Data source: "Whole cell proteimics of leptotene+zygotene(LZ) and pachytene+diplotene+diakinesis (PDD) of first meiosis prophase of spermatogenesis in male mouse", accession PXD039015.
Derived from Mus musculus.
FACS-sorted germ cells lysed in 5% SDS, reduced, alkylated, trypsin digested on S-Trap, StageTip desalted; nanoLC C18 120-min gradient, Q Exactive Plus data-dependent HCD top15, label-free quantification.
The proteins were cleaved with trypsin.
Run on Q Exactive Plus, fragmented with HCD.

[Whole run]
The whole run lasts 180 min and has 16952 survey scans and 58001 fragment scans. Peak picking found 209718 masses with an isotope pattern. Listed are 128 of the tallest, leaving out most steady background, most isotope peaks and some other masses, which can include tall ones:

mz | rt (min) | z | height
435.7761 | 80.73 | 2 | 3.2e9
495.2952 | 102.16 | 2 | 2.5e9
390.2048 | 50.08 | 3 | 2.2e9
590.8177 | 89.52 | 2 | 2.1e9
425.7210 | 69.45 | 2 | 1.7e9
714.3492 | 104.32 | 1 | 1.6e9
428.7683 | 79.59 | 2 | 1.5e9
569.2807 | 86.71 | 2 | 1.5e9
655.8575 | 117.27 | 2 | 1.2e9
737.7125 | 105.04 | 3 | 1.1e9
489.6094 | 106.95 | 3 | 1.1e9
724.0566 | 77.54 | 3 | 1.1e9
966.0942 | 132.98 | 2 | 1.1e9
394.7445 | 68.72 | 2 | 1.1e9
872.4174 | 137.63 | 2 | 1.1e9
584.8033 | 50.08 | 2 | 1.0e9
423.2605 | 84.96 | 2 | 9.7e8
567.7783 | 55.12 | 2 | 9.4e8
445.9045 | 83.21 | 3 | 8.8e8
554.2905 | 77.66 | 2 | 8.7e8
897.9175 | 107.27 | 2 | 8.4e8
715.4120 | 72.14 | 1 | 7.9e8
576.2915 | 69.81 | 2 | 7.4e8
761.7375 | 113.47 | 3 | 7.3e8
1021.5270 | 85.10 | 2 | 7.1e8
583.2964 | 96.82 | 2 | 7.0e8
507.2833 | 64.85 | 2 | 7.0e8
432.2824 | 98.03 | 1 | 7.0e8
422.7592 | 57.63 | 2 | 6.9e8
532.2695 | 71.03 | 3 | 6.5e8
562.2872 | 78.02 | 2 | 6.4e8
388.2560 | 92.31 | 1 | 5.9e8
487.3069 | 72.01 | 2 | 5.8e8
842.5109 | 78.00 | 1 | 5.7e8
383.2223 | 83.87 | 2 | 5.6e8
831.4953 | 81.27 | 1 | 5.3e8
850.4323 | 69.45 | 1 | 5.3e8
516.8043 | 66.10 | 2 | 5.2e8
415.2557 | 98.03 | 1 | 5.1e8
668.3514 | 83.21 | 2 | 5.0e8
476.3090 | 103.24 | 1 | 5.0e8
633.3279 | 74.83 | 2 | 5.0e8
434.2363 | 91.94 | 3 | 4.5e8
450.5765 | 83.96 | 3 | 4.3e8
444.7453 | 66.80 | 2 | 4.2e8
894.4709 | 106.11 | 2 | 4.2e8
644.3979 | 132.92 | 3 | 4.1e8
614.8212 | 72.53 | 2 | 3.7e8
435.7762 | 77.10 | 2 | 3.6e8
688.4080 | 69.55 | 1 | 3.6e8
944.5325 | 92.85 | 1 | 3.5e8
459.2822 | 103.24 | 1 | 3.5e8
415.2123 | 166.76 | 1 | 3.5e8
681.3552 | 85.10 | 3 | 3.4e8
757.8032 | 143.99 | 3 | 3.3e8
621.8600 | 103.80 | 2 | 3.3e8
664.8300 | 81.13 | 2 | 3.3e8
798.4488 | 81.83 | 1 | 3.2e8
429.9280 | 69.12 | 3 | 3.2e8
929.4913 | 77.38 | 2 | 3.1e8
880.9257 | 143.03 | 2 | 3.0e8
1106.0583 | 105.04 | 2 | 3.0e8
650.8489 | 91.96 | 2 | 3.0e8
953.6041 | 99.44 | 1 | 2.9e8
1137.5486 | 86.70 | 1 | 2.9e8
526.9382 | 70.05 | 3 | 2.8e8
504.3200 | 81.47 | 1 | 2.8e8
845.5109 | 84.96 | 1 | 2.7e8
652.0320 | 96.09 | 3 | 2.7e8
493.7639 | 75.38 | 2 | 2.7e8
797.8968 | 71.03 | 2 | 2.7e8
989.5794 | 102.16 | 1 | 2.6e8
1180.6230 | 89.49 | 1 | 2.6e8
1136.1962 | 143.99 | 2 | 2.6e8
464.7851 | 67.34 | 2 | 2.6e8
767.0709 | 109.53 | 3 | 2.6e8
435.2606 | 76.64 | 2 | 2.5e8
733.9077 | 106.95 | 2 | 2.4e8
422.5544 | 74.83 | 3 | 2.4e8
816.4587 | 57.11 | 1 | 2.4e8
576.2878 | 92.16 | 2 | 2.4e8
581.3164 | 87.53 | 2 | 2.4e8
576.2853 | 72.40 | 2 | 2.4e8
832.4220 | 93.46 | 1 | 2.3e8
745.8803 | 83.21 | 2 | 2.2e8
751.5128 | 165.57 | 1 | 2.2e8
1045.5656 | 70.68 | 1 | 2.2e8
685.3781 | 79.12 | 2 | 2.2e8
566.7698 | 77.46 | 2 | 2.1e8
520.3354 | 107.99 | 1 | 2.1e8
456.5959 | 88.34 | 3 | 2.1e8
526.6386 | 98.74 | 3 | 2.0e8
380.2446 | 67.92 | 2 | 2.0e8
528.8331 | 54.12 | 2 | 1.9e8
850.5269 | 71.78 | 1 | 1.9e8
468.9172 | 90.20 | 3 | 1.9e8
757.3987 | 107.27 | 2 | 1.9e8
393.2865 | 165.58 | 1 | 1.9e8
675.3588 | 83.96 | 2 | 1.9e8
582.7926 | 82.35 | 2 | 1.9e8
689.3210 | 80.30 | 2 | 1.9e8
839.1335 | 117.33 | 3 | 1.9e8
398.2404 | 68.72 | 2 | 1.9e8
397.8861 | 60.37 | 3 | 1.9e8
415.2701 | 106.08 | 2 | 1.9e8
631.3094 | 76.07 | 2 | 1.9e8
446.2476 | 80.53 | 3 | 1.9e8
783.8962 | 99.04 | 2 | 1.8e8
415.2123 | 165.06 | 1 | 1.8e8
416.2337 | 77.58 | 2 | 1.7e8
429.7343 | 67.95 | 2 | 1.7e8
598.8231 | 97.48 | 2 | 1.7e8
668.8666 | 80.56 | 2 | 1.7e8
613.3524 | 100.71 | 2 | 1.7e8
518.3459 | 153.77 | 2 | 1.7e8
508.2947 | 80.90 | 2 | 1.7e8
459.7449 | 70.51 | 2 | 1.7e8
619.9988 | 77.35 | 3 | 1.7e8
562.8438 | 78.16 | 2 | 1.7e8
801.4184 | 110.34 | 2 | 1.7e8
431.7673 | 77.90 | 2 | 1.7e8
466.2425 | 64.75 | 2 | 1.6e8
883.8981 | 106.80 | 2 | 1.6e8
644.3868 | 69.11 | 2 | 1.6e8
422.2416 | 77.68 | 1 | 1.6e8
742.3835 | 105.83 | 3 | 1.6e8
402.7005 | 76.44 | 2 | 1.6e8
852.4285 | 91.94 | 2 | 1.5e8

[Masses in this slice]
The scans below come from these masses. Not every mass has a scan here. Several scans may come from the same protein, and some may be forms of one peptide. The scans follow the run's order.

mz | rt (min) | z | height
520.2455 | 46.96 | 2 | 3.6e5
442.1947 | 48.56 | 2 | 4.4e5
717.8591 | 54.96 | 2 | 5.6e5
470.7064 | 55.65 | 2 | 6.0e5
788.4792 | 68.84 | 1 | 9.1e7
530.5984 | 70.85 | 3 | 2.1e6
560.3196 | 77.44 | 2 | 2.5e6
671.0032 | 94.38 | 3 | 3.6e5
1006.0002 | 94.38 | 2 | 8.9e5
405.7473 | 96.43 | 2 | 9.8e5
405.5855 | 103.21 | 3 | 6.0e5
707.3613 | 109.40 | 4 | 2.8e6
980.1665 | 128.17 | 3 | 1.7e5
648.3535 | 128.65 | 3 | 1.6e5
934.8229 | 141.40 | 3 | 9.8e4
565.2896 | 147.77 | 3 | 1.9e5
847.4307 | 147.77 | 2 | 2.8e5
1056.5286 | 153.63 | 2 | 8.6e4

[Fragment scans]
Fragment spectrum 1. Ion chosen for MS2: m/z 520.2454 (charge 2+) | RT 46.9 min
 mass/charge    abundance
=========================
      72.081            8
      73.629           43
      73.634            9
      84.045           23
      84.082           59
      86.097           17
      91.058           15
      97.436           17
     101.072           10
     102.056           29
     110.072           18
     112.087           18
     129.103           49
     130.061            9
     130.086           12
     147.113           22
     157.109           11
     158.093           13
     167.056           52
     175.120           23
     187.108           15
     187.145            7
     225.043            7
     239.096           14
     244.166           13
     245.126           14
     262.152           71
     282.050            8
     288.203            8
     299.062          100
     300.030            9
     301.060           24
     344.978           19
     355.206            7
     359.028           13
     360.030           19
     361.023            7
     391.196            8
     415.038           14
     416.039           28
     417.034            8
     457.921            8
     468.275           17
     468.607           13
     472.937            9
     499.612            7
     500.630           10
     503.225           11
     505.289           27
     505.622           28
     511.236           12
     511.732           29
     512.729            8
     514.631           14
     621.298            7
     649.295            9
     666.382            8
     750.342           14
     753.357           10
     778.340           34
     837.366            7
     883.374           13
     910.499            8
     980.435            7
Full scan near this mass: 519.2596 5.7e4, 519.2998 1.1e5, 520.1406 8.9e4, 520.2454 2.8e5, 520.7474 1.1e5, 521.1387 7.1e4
Ion assignments:
  175.120 y1
  262.152 y2
  391.196 y3
  883.374 y7
  649.295 b5
  778.340 b6
  157.109 y1-H2O
  158.093 y1-NH3
  245.126 y2-NH3
  503.225 b4-NH3
  621.298 a5
  750.342 a6
  511.236 precursor-H2O 2+
  511.732 precursor-NH3 2+
  84.045 E-H2O immonium
  102.056 E immonium
  112.087 R-NH3 immonium
Suggested sequence: RFTDEESR, probability 98%

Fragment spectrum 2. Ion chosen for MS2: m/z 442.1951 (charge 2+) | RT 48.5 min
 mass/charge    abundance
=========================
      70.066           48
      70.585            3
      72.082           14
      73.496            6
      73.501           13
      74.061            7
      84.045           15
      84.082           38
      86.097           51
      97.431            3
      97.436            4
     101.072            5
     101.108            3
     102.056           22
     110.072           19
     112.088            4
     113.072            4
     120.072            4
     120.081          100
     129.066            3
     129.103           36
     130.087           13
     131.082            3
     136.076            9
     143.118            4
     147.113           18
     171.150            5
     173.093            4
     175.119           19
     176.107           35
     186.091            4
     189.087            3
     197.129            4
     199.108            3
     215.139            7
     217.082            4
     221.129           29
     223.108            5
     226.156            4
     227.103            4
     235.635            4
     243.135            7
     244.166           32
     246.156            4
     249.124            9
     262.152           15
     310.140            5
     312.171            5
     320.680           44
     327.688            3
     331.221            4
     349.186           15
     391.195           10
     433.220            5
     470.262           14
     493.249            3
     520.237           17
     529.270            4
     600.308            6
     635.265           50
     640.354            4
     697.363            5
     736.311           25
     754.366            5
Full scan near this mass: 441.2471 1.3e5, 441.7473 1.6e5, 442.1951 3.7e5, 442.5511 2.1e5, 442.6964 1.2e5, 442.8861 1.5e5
Compared with scan 1, the neutral mass is about 156.10 Da lighter. Shared peaks include scan 1's y1, y2 and y3.
Ion assignments:
  175.119 y1
  262.152 y2
  391.195 y3
  520.237 y4
  635.265 y5
  736.311 y6
  249.124 b2
  221.129 a2
  74.061 T immonium
  84.045 E-H2O immonium
  102.056 E immonium
  112.088 R-NH3 immonium
  120.081 F immonium
Suggested sequence: FTDEESR, probability 99%

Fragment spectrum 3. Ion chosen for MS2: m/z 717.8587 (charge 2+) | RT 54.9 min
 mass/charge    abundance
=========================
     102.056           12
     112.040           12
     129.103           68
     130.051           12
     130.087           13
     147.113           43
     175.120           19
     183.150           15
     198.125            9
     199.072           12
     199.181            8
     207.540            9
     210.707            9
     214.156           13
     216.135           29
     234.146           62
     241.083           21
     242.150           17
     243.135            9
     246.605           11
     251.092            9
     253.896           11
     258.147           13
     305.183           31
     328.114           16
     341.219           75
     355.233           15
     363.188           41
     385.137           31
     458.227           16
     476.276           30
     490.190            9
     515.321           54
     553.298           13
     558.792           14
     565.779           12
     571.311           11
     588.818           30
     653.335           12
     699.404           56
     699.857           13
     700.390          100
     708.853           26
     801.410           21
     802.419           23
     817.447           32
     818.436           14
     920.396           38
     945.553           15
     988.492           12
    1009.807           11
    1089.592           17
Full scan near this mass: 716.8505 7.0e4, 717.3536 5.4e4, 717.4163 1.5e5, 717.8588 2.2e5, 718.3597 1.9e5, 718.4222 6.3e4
Ion assignments:
  147.113 y1
  234.146 y2
  305.183 y3
  515.321 y5
  817.447 y8
  945.553 y9
  1089.592 y11
  588.818 y12 2+
  653.335 y13 2+
  130.051 b1
  920.396 b9
  565.779 b11 2+
  129.103 y1-H2O
  130.087 y1-NH3
  216.135 y2-H2O
  241.083 b2-H2O
  328.114 b3-H2O
  385.137 b4-H2O
  102.056 a1
  708.853 precursor-H2O 2+
Suggested sequence: [Acetyl]-SESGSKSSQPLASK, probability 99%

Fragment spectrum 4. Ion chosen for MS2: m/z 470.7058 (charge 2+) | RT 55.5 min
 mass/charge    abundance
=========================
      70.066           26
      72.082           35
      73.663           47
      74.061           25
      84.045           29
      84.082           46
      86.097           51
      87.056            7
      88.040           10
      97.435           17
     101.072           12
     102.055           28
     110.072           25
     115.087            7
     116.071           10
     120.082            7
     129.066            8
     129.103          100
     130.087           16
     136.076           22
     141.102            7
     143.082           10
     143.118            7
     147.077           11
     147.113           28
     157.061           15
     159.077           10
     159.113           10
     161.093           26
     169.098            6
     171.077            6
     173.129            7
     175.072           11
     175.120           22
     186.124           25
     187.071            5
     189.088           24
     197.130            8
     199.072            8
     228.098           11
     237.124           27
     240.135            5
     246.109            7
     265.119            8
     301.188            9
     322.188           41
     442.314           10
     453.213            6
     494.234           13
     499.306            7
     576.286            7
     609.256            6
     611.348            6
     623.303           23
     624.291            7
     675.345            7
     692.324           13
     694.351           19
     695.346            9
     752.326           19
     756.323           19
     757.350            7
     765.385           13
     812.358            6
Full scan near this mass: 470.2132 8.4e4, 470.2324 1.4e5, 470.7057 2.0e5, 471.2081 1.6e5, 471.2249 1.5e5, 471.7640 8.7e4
Ion assignments:
  175.120 y1
  322.188 y2
  494.234 y4
  752.326 y6
  189.088 b2
  171.077 b2-H2O
  74.061 a1
  161.093 a2
  84.045 E-H2O immonium
  88.040 D immonium
  102.055 E immonium
  120.082 F immonium
Suggested sequence: TSEEGDFR, probability 95%

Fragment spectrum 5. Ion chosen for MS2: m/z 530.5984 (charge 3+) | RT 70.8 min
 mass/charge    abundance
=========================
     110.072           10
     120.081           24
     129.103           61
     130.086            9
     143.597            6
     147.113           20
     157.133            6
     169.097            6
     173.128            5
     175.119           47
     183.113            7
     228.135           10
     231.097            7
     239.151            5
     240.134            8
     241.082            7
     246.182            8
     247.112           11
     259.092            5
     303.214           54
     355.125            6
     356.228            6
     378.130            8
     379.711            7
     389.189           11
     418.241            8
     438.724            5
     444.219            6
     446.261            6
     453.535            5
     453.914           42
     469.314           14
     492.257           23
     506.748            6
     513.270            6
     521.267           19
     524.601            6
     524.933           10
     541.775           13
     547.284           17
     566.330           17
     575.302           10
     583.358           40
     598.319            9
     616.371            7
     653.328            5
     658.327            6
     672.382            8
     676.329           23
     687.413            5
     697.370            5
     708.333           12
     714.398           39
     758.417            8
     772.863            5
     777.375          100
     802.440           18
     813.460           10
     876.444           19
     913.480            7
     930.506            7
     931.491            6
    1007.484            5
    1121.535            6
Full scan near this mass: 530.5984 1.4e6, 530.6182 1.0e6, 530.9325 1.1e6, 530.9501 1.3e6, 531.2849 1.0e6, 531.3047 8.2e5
Ion assignments: nothing assigned
Suggested sequence: no reliable match
Part of the spectrum fits: KGVAINMVTEEDKR (3+, m/z 530.62): y1 175.119, y2 303.214, b4 356.228, y3 418.241, b5 469.314, y4 547.284, b6 583.358, y5 676.329, b7 714.398, y6 777.375, b8 813.460, y7 876.444, y8 1007.484

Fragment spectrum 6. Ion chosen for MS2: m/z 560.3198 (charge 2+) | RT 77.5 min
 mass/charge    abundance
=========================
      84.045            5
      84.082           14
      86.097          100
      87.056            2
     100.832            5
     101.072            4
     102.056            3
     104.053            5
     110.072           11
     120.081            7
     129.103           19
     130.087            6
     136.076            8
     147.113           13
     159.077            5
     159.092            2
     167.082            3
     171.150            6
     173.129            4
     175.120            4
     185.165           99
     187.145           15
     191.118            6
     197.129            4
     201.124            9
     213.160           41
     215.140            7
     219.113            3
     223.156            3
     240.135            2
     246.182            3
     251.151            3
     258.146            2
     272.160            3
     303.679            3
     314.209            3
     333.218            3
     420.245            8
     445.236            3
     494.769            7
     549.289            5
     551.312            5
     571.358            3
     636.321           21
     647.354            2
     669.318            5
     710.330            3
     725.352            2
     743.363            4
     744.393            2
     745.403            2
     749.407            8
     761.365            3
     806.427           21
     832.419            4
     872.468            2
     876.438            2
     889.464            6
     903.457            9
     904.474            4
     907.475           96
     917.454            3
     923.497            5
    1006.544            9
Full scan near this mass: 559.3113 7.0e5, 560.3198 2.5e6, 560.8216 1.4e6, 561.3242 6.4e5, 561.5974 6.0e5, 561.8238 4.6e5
Ion assignments:
  147.113 y1
  246.182 y2
  420.245 y4
  549.289 y5
  636.321 y6
  749.407 y7
  806.427 y8
  907.475 y9
  1006.544 y10
  213.160 b2
  314.209 b3
  129.103 y1-H2O
  130.087 y1-NH3
  889.464 y9-H2O
  445.236 y9-H2O 2+
  494.769 y10-H2O 2+
  185.165 a2
  551.312 precursor-H2O 2+
  159.077 int. TG
  173.129 int. VT-CO
  201.124 int. VT
  240.135 int. VTG-H2O
  258.146 int. VTG
  272.160 int. TGL
  84.045 E-H2O immonium
  84.082 K-NH3 immonium
  86.097 L/I immonium
  102.056 E immonium
Suggested sequence: IVTGLSESSVK, probability 99%

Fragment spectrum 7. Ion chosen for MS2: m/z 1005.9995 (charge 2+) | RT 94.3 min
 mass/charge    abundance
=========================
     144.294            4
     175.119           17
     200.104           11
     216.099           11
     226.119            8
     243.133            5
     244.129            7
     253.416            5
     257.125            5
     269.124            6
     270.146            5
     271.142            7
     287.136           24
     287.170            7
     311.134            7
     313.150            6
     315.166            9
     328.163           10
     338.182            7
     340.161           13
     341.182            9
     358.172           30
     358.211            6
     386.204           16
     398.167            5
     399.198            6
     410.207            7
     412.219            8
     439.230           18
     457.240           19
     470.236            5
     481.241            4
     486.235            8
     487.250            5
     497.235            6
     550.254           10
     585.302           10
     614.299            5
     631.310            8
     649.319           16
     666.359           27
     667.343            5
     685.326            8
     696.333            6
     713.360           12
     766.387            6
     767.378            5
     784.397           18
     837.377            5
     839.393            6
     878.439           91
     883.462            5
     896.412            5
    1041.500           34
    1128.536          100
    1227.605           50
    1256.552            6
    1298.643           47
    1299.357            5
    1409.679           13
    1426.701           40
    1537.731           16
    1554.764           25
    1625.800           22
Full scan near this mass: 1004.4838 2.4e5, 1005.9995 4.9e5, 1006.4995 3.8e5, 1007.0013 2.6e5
Ion assignments:
  175.119 y1
  338.182 y2
  439.230 y3
  666.359 y5
  878.439 y7
  1041.500 y8
  1128.536 y9
  1227.605 y10
  614.299 y10 2+
  1298.643 y11
  1426.701 y12
  1554.764 y13
  1625.800 y14
  244.129 b3
  315.166 b4
  386.204 b5
  457.240 b6
  585.302 b7
  713.360 b8
  784.397 b9
  883.462 b10
  1409.679 y12-NH3
  1537.731 y13-NH3
  226.119 b3-H2O
  696.333 b8-NH3
  766.387 b9-H2O
  767.378 b9-NH3
  287.170 a4
  358.211 a5
  200.104 int. AQ
  216.099 int. SGA
  257.125 int. QQ
  271.142 int. AAQ
  287.136 int. SGAA
  328.163 int. AQQ
  399.198 int. AAQQ
Suggested sequence: VSGAAAQQAVSYPDNLTYR, probability 99%

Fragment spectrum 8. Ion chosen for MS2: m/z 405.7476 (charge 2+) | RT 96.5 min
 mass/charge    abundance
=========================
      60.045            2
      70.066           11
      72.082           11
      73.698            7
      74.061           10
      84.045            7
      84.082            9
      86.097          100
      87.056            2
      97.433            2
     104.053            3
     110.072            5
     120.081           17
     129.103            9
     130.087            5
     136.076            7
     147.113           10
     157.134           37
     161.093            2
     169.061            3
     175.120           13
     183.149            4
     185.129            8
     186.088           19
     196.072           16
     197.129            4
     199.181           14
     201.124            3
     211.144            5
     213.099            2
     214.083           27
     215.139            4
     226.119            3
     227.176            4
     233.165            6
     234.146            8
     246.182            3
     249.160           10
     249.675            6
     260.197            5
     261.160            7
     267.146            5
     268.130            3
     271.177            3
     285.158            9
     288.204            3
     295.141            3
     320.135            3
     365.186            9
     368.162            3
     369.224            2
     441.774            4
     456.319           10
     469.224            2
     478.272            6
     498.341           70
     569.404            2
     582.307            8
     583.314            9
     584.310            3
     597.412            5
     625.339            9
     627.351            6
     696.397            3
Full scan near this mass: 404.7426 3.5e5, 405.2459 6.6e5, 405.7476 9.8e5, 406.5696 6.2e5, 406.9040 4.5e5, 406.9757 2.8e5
Ion assignments:
  175.120 y1
  288.204 y2
  498.341 y4
  249.675 y4 2+
  597.412 y5
  214.083 b2
  271.177 y2-NH3
  196.072 b2-H2O
  295.141 b3-H2O
  186.088 a2
  285.158 a3
  183.149 int. PL-CO
  197.129 int. VP
  199.181 int. LL-CO
  211.144 int. PL
  227.176 int. LL
  70.066 P immonium
  72.082 V immonium
  86.097 L/I immonium
  87.056 N immonium
Suggested sequence: [Acetyl]-GNVPLLR, probability 98%

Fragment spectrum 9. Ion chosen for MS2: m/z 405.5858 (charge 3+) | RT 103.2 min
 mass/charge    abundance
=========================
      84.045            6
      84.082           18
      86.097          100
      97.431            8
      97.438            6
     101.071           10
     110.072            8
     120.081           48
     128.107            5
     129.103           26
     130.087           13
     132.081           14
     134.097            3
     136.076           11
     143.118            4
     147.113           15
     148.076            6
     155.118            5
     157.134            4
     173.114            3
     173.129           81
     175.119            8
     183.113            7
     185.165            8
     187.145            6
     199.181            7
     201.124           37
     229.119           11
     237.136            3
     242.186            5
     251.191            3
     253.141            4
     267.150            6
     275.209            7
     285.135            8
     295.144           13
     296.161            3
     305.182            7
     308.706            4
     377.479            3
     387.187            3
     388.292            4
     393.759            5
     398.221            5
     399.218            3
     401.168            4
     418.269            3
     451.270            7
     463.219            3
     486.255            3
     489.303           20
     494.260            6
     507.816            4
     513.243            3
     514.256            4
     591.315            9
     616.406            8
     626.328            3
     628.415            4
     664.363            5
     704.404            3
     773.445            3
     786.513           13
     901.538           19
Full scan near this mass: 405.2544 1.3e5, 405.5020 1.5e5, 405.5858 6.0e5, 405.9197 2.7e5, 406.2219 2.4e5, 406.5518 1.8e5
Ion assignments:
  147.113 y1
  275.209 y2
  388.292 y3
  251.191 y4 2+
  616.406 y5
  308.706 y5 2+
  786.513 y7
  393.759 y7 2+
  901.538 y8
  451.270 y8 2+
  507.816 y9 2+
  201.124 b2
  486.255 b5
  129.103 y1-H2O
  130.087 y1-NH3
  183.113 b2-H2O
  173.129 a2
  229.119 int. ID
  242.186 int. LK
  401.168 int. DGLD
  84.082 K-NH3 immonium
  86.097 L/I immonium
Suggested sequence: TVIDGLDLLKK, probability 99%

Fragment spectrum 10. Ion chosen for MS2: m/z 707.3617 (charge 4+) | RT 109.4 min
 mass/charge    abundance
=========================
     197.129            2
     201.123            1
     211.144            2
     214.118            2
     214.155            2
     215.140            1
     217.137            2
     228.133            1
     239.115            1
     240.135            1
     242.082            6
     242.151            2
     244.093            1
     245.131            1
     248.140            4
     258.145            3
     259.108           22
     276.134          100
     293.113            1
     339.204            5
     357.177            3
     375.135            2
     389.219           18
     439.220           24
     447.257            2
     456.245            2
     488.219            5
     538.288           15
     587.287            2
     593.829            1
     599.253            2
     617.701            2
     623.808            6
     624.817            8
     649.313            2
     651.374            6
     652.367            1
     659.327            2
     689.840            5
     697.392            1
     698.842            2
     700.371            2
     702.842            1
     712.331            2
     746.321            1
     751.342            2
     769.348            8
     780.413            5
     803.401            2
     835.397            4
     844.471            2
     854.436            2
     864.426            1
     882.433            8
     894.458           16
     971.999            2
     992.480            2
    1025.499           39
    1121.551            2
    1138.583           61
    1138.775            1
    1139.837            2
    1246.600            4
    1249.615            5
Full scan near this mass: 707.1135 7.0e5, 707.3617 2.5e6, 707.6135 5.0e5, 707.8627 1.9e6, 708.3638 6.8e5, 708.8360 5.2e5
Ion assignments:
  803.401 y8
  1138.583 y21 2+
  357.177 b3
  276.134 b5 2+
  835.397 b7
  1246.600 b11
  623.808 b11 2+
  488.219 y5-NH3
  201.123 a2
  702.842 precursor-H2O 4+
  228.133 int. VQ
Suggested sequence: EVQGHFHRGTPPWRPGPSRAAEGSGR, probability 60%

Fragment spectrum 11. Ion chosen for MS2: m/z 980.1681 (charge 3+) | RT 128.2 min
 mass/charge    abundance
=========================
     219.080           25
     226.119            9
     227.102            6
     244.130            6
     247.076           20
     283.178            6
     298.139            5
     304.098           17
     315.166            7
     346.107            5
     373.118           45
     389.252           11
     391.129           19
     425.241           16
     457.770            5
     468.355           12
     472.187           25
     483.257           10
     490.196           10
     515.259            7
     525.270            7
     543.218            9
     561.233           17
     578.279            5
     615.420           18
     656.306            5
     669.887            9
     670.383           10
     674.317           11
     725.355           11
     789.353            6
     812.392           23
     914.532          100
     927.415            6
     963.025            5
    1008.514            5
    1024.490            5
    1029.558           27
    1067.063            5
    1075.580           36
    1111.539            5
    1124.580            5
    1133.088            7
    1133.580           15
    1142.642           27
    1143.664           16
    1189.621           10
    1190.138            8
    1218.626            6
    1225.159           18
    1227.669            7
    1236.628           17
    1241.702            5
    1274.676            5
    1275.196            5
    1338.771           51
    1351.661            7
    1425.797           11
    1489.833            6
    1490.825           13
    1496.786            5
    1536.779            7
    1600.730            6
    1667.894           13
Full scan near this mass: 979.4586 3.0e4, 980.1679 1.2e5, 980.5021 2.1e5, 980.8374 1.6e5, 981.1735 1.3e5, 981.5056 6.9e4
Ion assignments:
  389.252 y3
  615.420 y5
  914.532 y8
  457.770 y8 2+
  1029.558 y9
  1142.642 y10
  1241.702 y11
  1338.771 y12
  669.887 y12 2+
  1425.797 y13
  1667.894 y16
  1075.580 y21 2+
  1133.088 y22 2+
  1189.621 y23 2+
  1225.159 y24 2+
  1274.676 y25 2+
  247.076 b2
  304.098 b3
  391.129 b4
  490.196 b5
  561.233 b6
  674.317 b7
  789.353 b8
  1600.730 b17
  1067.063 y21-NH3 2+
  1124.580 y22-NH3 2+
  373.118 b4-H2O
  472.187 b5-H2O
  543.218 b6-H2O
  656.306 b7-H2O
  219.080 a2
  226.119 int. GSV-H2O
  227.102 int. PE
  244.130 int. GSV
  298.139 int. PEA
  315.166 int. GSVA
  425.241 int. PVLD
  483.257 int. PEAGK
  670.383 y12 2+ isotope
  1133.580 y22 2+ isotope
Suggested sequence: DMGSVALDPEAGKGNASPVLDPSDLILTR, probability 99%

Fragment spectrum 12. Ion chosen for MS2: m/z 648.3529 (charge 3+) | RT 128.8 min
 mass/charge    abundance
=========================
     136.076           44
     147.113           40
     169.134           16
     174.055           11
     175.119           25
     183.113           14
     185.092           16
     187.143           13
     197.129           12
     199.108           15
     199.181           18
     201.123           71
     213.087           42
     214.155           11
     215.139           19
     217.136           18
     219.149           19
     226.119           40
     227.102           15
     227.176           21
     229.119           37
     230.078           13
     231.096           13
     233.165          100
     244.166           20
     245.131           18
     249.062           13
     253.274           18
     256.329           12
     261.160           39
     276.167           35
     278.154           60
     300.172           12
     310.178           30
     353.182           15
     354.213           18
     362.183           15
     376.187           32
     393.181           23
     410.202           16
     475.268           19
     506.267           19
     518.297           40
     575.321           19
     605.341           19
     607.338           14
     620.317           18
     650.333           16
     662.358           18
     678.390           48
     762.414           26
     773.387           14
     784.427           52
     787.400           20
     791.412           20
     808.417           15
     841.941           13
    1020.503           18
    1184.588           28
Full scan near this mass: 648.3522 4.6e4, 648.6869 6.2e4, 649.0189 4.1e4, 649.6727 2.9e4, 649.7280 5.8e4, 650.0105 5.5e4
Ion assignments:
  147.113 y1
  278.154 y2
  393.181 y3
  506.267 y4
  662.358 y6
  678.390 y12 2+
  784.427 y14 2+
  841.941 y15 2+
  261.160 b2
  376.187 b3
  773.387 y7-NH3
  233.165 a2
  354.213 int. PQK
Suggested sequence: LFDPDPQKVLQGVIDMK, probability 99%

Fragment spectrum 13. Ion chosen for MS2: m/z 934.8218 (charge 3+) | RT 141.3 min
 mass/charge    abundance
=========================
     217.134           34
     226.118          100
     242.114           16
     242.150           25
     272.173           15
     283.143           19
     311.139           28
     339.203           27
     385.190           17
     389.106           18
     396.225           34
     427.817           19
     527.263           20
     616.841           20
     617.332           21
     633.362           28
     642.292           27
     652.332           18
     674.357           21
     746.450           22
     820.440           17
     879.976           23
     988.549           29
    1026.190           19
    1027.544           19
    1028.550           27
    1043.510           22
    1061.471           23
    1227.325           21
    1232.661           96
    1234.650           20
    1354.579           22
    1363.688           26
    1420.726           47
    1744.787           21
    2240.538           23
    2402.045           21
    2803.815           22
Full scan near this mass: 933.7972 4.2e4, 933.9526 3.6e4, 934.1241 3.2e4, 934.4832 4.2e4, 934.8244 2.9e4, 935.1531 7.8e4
Ion assignments:
  633.362 y7
  746.450 y8
  988.549 y10
  1232.661 y12
  616.841 y12 2+
  1363.688 y13
  1420.726 y14
  879.976 y17 2+
  311.139 b2
  1043.510 b9
  283.143 a2
  242.150 int. LAG
  339.203 int. PQI
  396.225 int. VAPQ
  527.263 int. PQIGM
Suggested sequence: FYYQALSVAPQIGMPFNQLGTLAGSK as its M+1 isotope, probability 90%

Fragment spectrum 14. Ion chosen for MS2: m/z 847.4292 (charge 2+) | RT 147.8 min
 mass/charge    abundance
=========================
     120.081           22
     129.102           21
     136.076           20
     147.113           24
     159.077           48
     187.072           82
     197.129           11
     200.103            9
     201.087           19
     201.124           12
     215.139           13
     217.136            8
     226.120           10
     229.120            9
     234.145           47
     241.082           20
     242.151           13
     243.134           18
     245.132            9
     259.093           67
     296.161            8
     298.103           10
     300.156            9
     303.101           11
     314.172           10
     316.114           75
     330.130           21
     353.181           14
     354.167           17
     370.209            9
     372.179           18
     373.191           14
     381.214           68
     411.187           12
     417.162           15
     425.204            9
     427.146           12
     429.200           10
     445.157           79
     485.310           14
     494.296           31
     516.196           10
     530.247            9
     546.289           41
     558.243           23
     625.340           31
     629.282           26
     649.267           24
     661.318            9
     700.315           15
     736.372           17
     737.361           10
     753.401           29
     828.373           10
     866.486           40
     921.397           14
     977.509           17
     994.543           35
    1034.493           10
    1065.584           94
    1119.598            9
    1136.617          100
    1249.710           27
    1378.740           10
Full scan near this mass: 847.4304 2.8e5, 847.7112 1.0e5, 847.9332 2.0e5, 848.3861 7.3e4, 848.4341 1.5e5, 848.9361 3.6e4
Ion assignments:
  147.113 y1
  234.145 y2
  381.214 y3
  494.296 y4
  625.340 y5
  753.401 y6
  866.486 y7
  994.543 y8
  1065.584 y9
  1136.617 y10
  1249.710 y11
  1378.740 y12
  187.072 b2
  316.114 b3
  445.157 b4
  558.243 b5
  629.282 b6
  700.315 b7
  828.373 b8
  129.102 y1-H2O
  736.372 y6-NH3
  977.509 y8-NH3
  1119.598 y10-NH3
  298.103 b3-H2O
  427.146 b4-H2O
  159.077 a2
  417.162 a4
  530.247 a5
  200.103 int. AQ
  201.087 int. AE
  215.139 int. EL-CO
  217.136 int. ML-CO
  241.082 int. EE-H2O
  242.151 int. QL
  243.134 int. EL
  245.132 int. ML
  259.093 int. EE
  296.161 int. ELA-H2O
  314.172 int. ELA
  330.130 int. AEE
  354.167 int. EEL-H2O
  370.209 int. QLQ
  372.179 int. EEL
  373.191 int. LQM
  120.081 F immonium
Suggested sequence: DAEELAAQLQMLFSK, probability 99%

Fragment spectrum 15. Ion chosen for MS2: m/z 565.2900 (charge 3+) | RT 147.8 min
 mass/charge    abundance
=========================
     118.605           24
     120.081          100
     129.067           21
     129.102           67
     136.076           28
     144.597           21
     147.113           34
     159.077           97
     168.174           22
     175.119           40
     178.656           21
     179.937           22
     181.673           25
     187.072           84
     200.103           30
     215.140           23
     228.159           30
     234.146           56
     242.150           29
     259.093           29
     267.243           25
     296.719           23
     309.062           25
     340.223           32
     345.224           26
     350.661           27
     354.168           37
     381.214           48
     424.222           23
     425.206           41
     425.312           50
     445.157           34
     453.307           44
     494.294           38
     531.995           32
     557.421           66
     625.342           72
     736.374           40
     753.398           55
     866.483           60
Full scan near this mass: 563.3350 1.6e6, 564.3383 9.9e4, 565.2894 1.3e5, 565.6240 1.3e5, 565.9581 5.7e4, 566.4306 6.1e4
Same neutral mass as scan 14, in a different charge state and at about the same time. Recurring here: scan 14's b4, y1, y2, y3, y4, y5, y6 and y7.
Ion assignments:
  147.113 y1
  234.146 y2
  381.214 y3
  494.294 y4
  625.342 y5
  753.398 y6
  866.483 y7
  187.072 b2
  445.157 b4
  129.102 y1-H2O
  736.374 y6-NH3
  159.077 a2
  200.103 int. AQ
  242.150 int. QL
  259.093 int. EE
  120.081 F immonium
Suggested sequence: DAEELAAQLQMLFSK, probability 99%

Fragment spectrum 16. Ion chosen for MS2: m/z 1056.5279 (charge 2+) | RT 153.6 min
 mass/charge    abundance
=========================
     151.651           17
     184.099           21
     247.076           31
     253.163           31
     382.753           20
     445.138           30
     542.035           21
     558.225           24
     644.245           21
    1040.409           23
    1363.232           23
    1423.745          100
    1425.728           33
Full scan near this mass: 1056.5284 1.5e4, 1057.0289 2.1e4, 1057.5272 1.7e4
Ion assignments:
  1423.745 y12
  247.076 b2
  445.138 b4-H2O
  558.225 b5-H2O
Suggested sequence: DMESLLPLMNMVIYSIDK, probability 60%

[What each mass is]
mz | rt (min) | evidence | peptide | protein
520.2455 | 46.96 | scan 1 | RFTDEESR | Bclaf1
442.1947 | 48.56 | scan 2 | FTDEESR | Bclaf1
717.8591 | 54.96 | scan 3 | [Acetyl]-SESGSKSSQPLASK | Hmga1
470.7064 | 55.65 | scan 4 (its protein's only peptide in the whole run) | TSEEGDFR | Jam3 (rests on one peptide)
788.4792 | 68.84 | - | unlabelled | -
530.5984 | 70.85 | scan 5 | unlabelled | -
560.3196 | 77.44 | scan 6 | IVTGLSESSVK | a variant or close relative of Armc8
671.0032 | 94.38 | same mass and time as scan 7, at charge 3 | VSGAAAQQAVSYPDNLTYR | Dgat1
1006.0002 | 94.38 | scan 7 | VSGAAAQQAVSYPDNLTYR | Dgat1
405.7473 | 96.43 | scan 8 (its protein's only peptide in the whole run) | [Acetyl]-GNVPLLR | Slc36a3 (rests on one peptide)
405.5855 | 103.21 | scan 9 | TVIDGLDLLKK | Smg5
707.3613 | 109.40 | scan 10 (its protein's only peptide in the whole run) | EVQGHFHRGTPPWRPGPSRAAEGSGR (uncertain) | Ncbp2as2, if the peptide is right (rests on one peptide)
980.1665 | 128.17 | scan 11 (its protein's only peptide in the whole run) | DMGSVALDPEAGKGNASPVLDPSDLILTR | Gpn1 (rests on one peptide)
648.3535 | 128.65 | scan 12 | LFDPDPQKVLQGVIDMK | Armc8
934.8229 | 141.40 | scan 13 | FYYQALSVAPQIGMPFNQLGTLAGSK as its M+1 isotope | Smg5
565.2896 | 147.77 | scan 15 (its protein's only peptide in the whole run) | DAEELAAQLQMLFSK | Alg1 (rests on one peptide)
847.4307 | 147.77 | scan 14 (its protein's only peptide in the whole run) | DAEELAAQLQMLFSK | Alg1 (rests on one peptide)
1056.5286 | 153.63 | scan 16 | DMESLLPLMNMVIYSIDK (uncertain) | Ccdc47, if the peptide is right

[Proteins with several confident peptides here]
- Scans 1 and 2: 2 peptides of Bcl-2-associated transcription factor 1 (Bclaf1, Q8K019). These scans cover residues 337-344 of its 919 residues.
- Scans 6 and 12: 2 peptides of Armadillo repeat-containing protein 8 (Armc8, Q9DBR3) or of its close relatives.
- Scans 9 and 13: 2 peptides of Nonsense-mediated mRNA decay factor SMG5 (Smg5, Q6ZPY2). These scans cover residues 200-225 and 888-898 of its 1017 residues.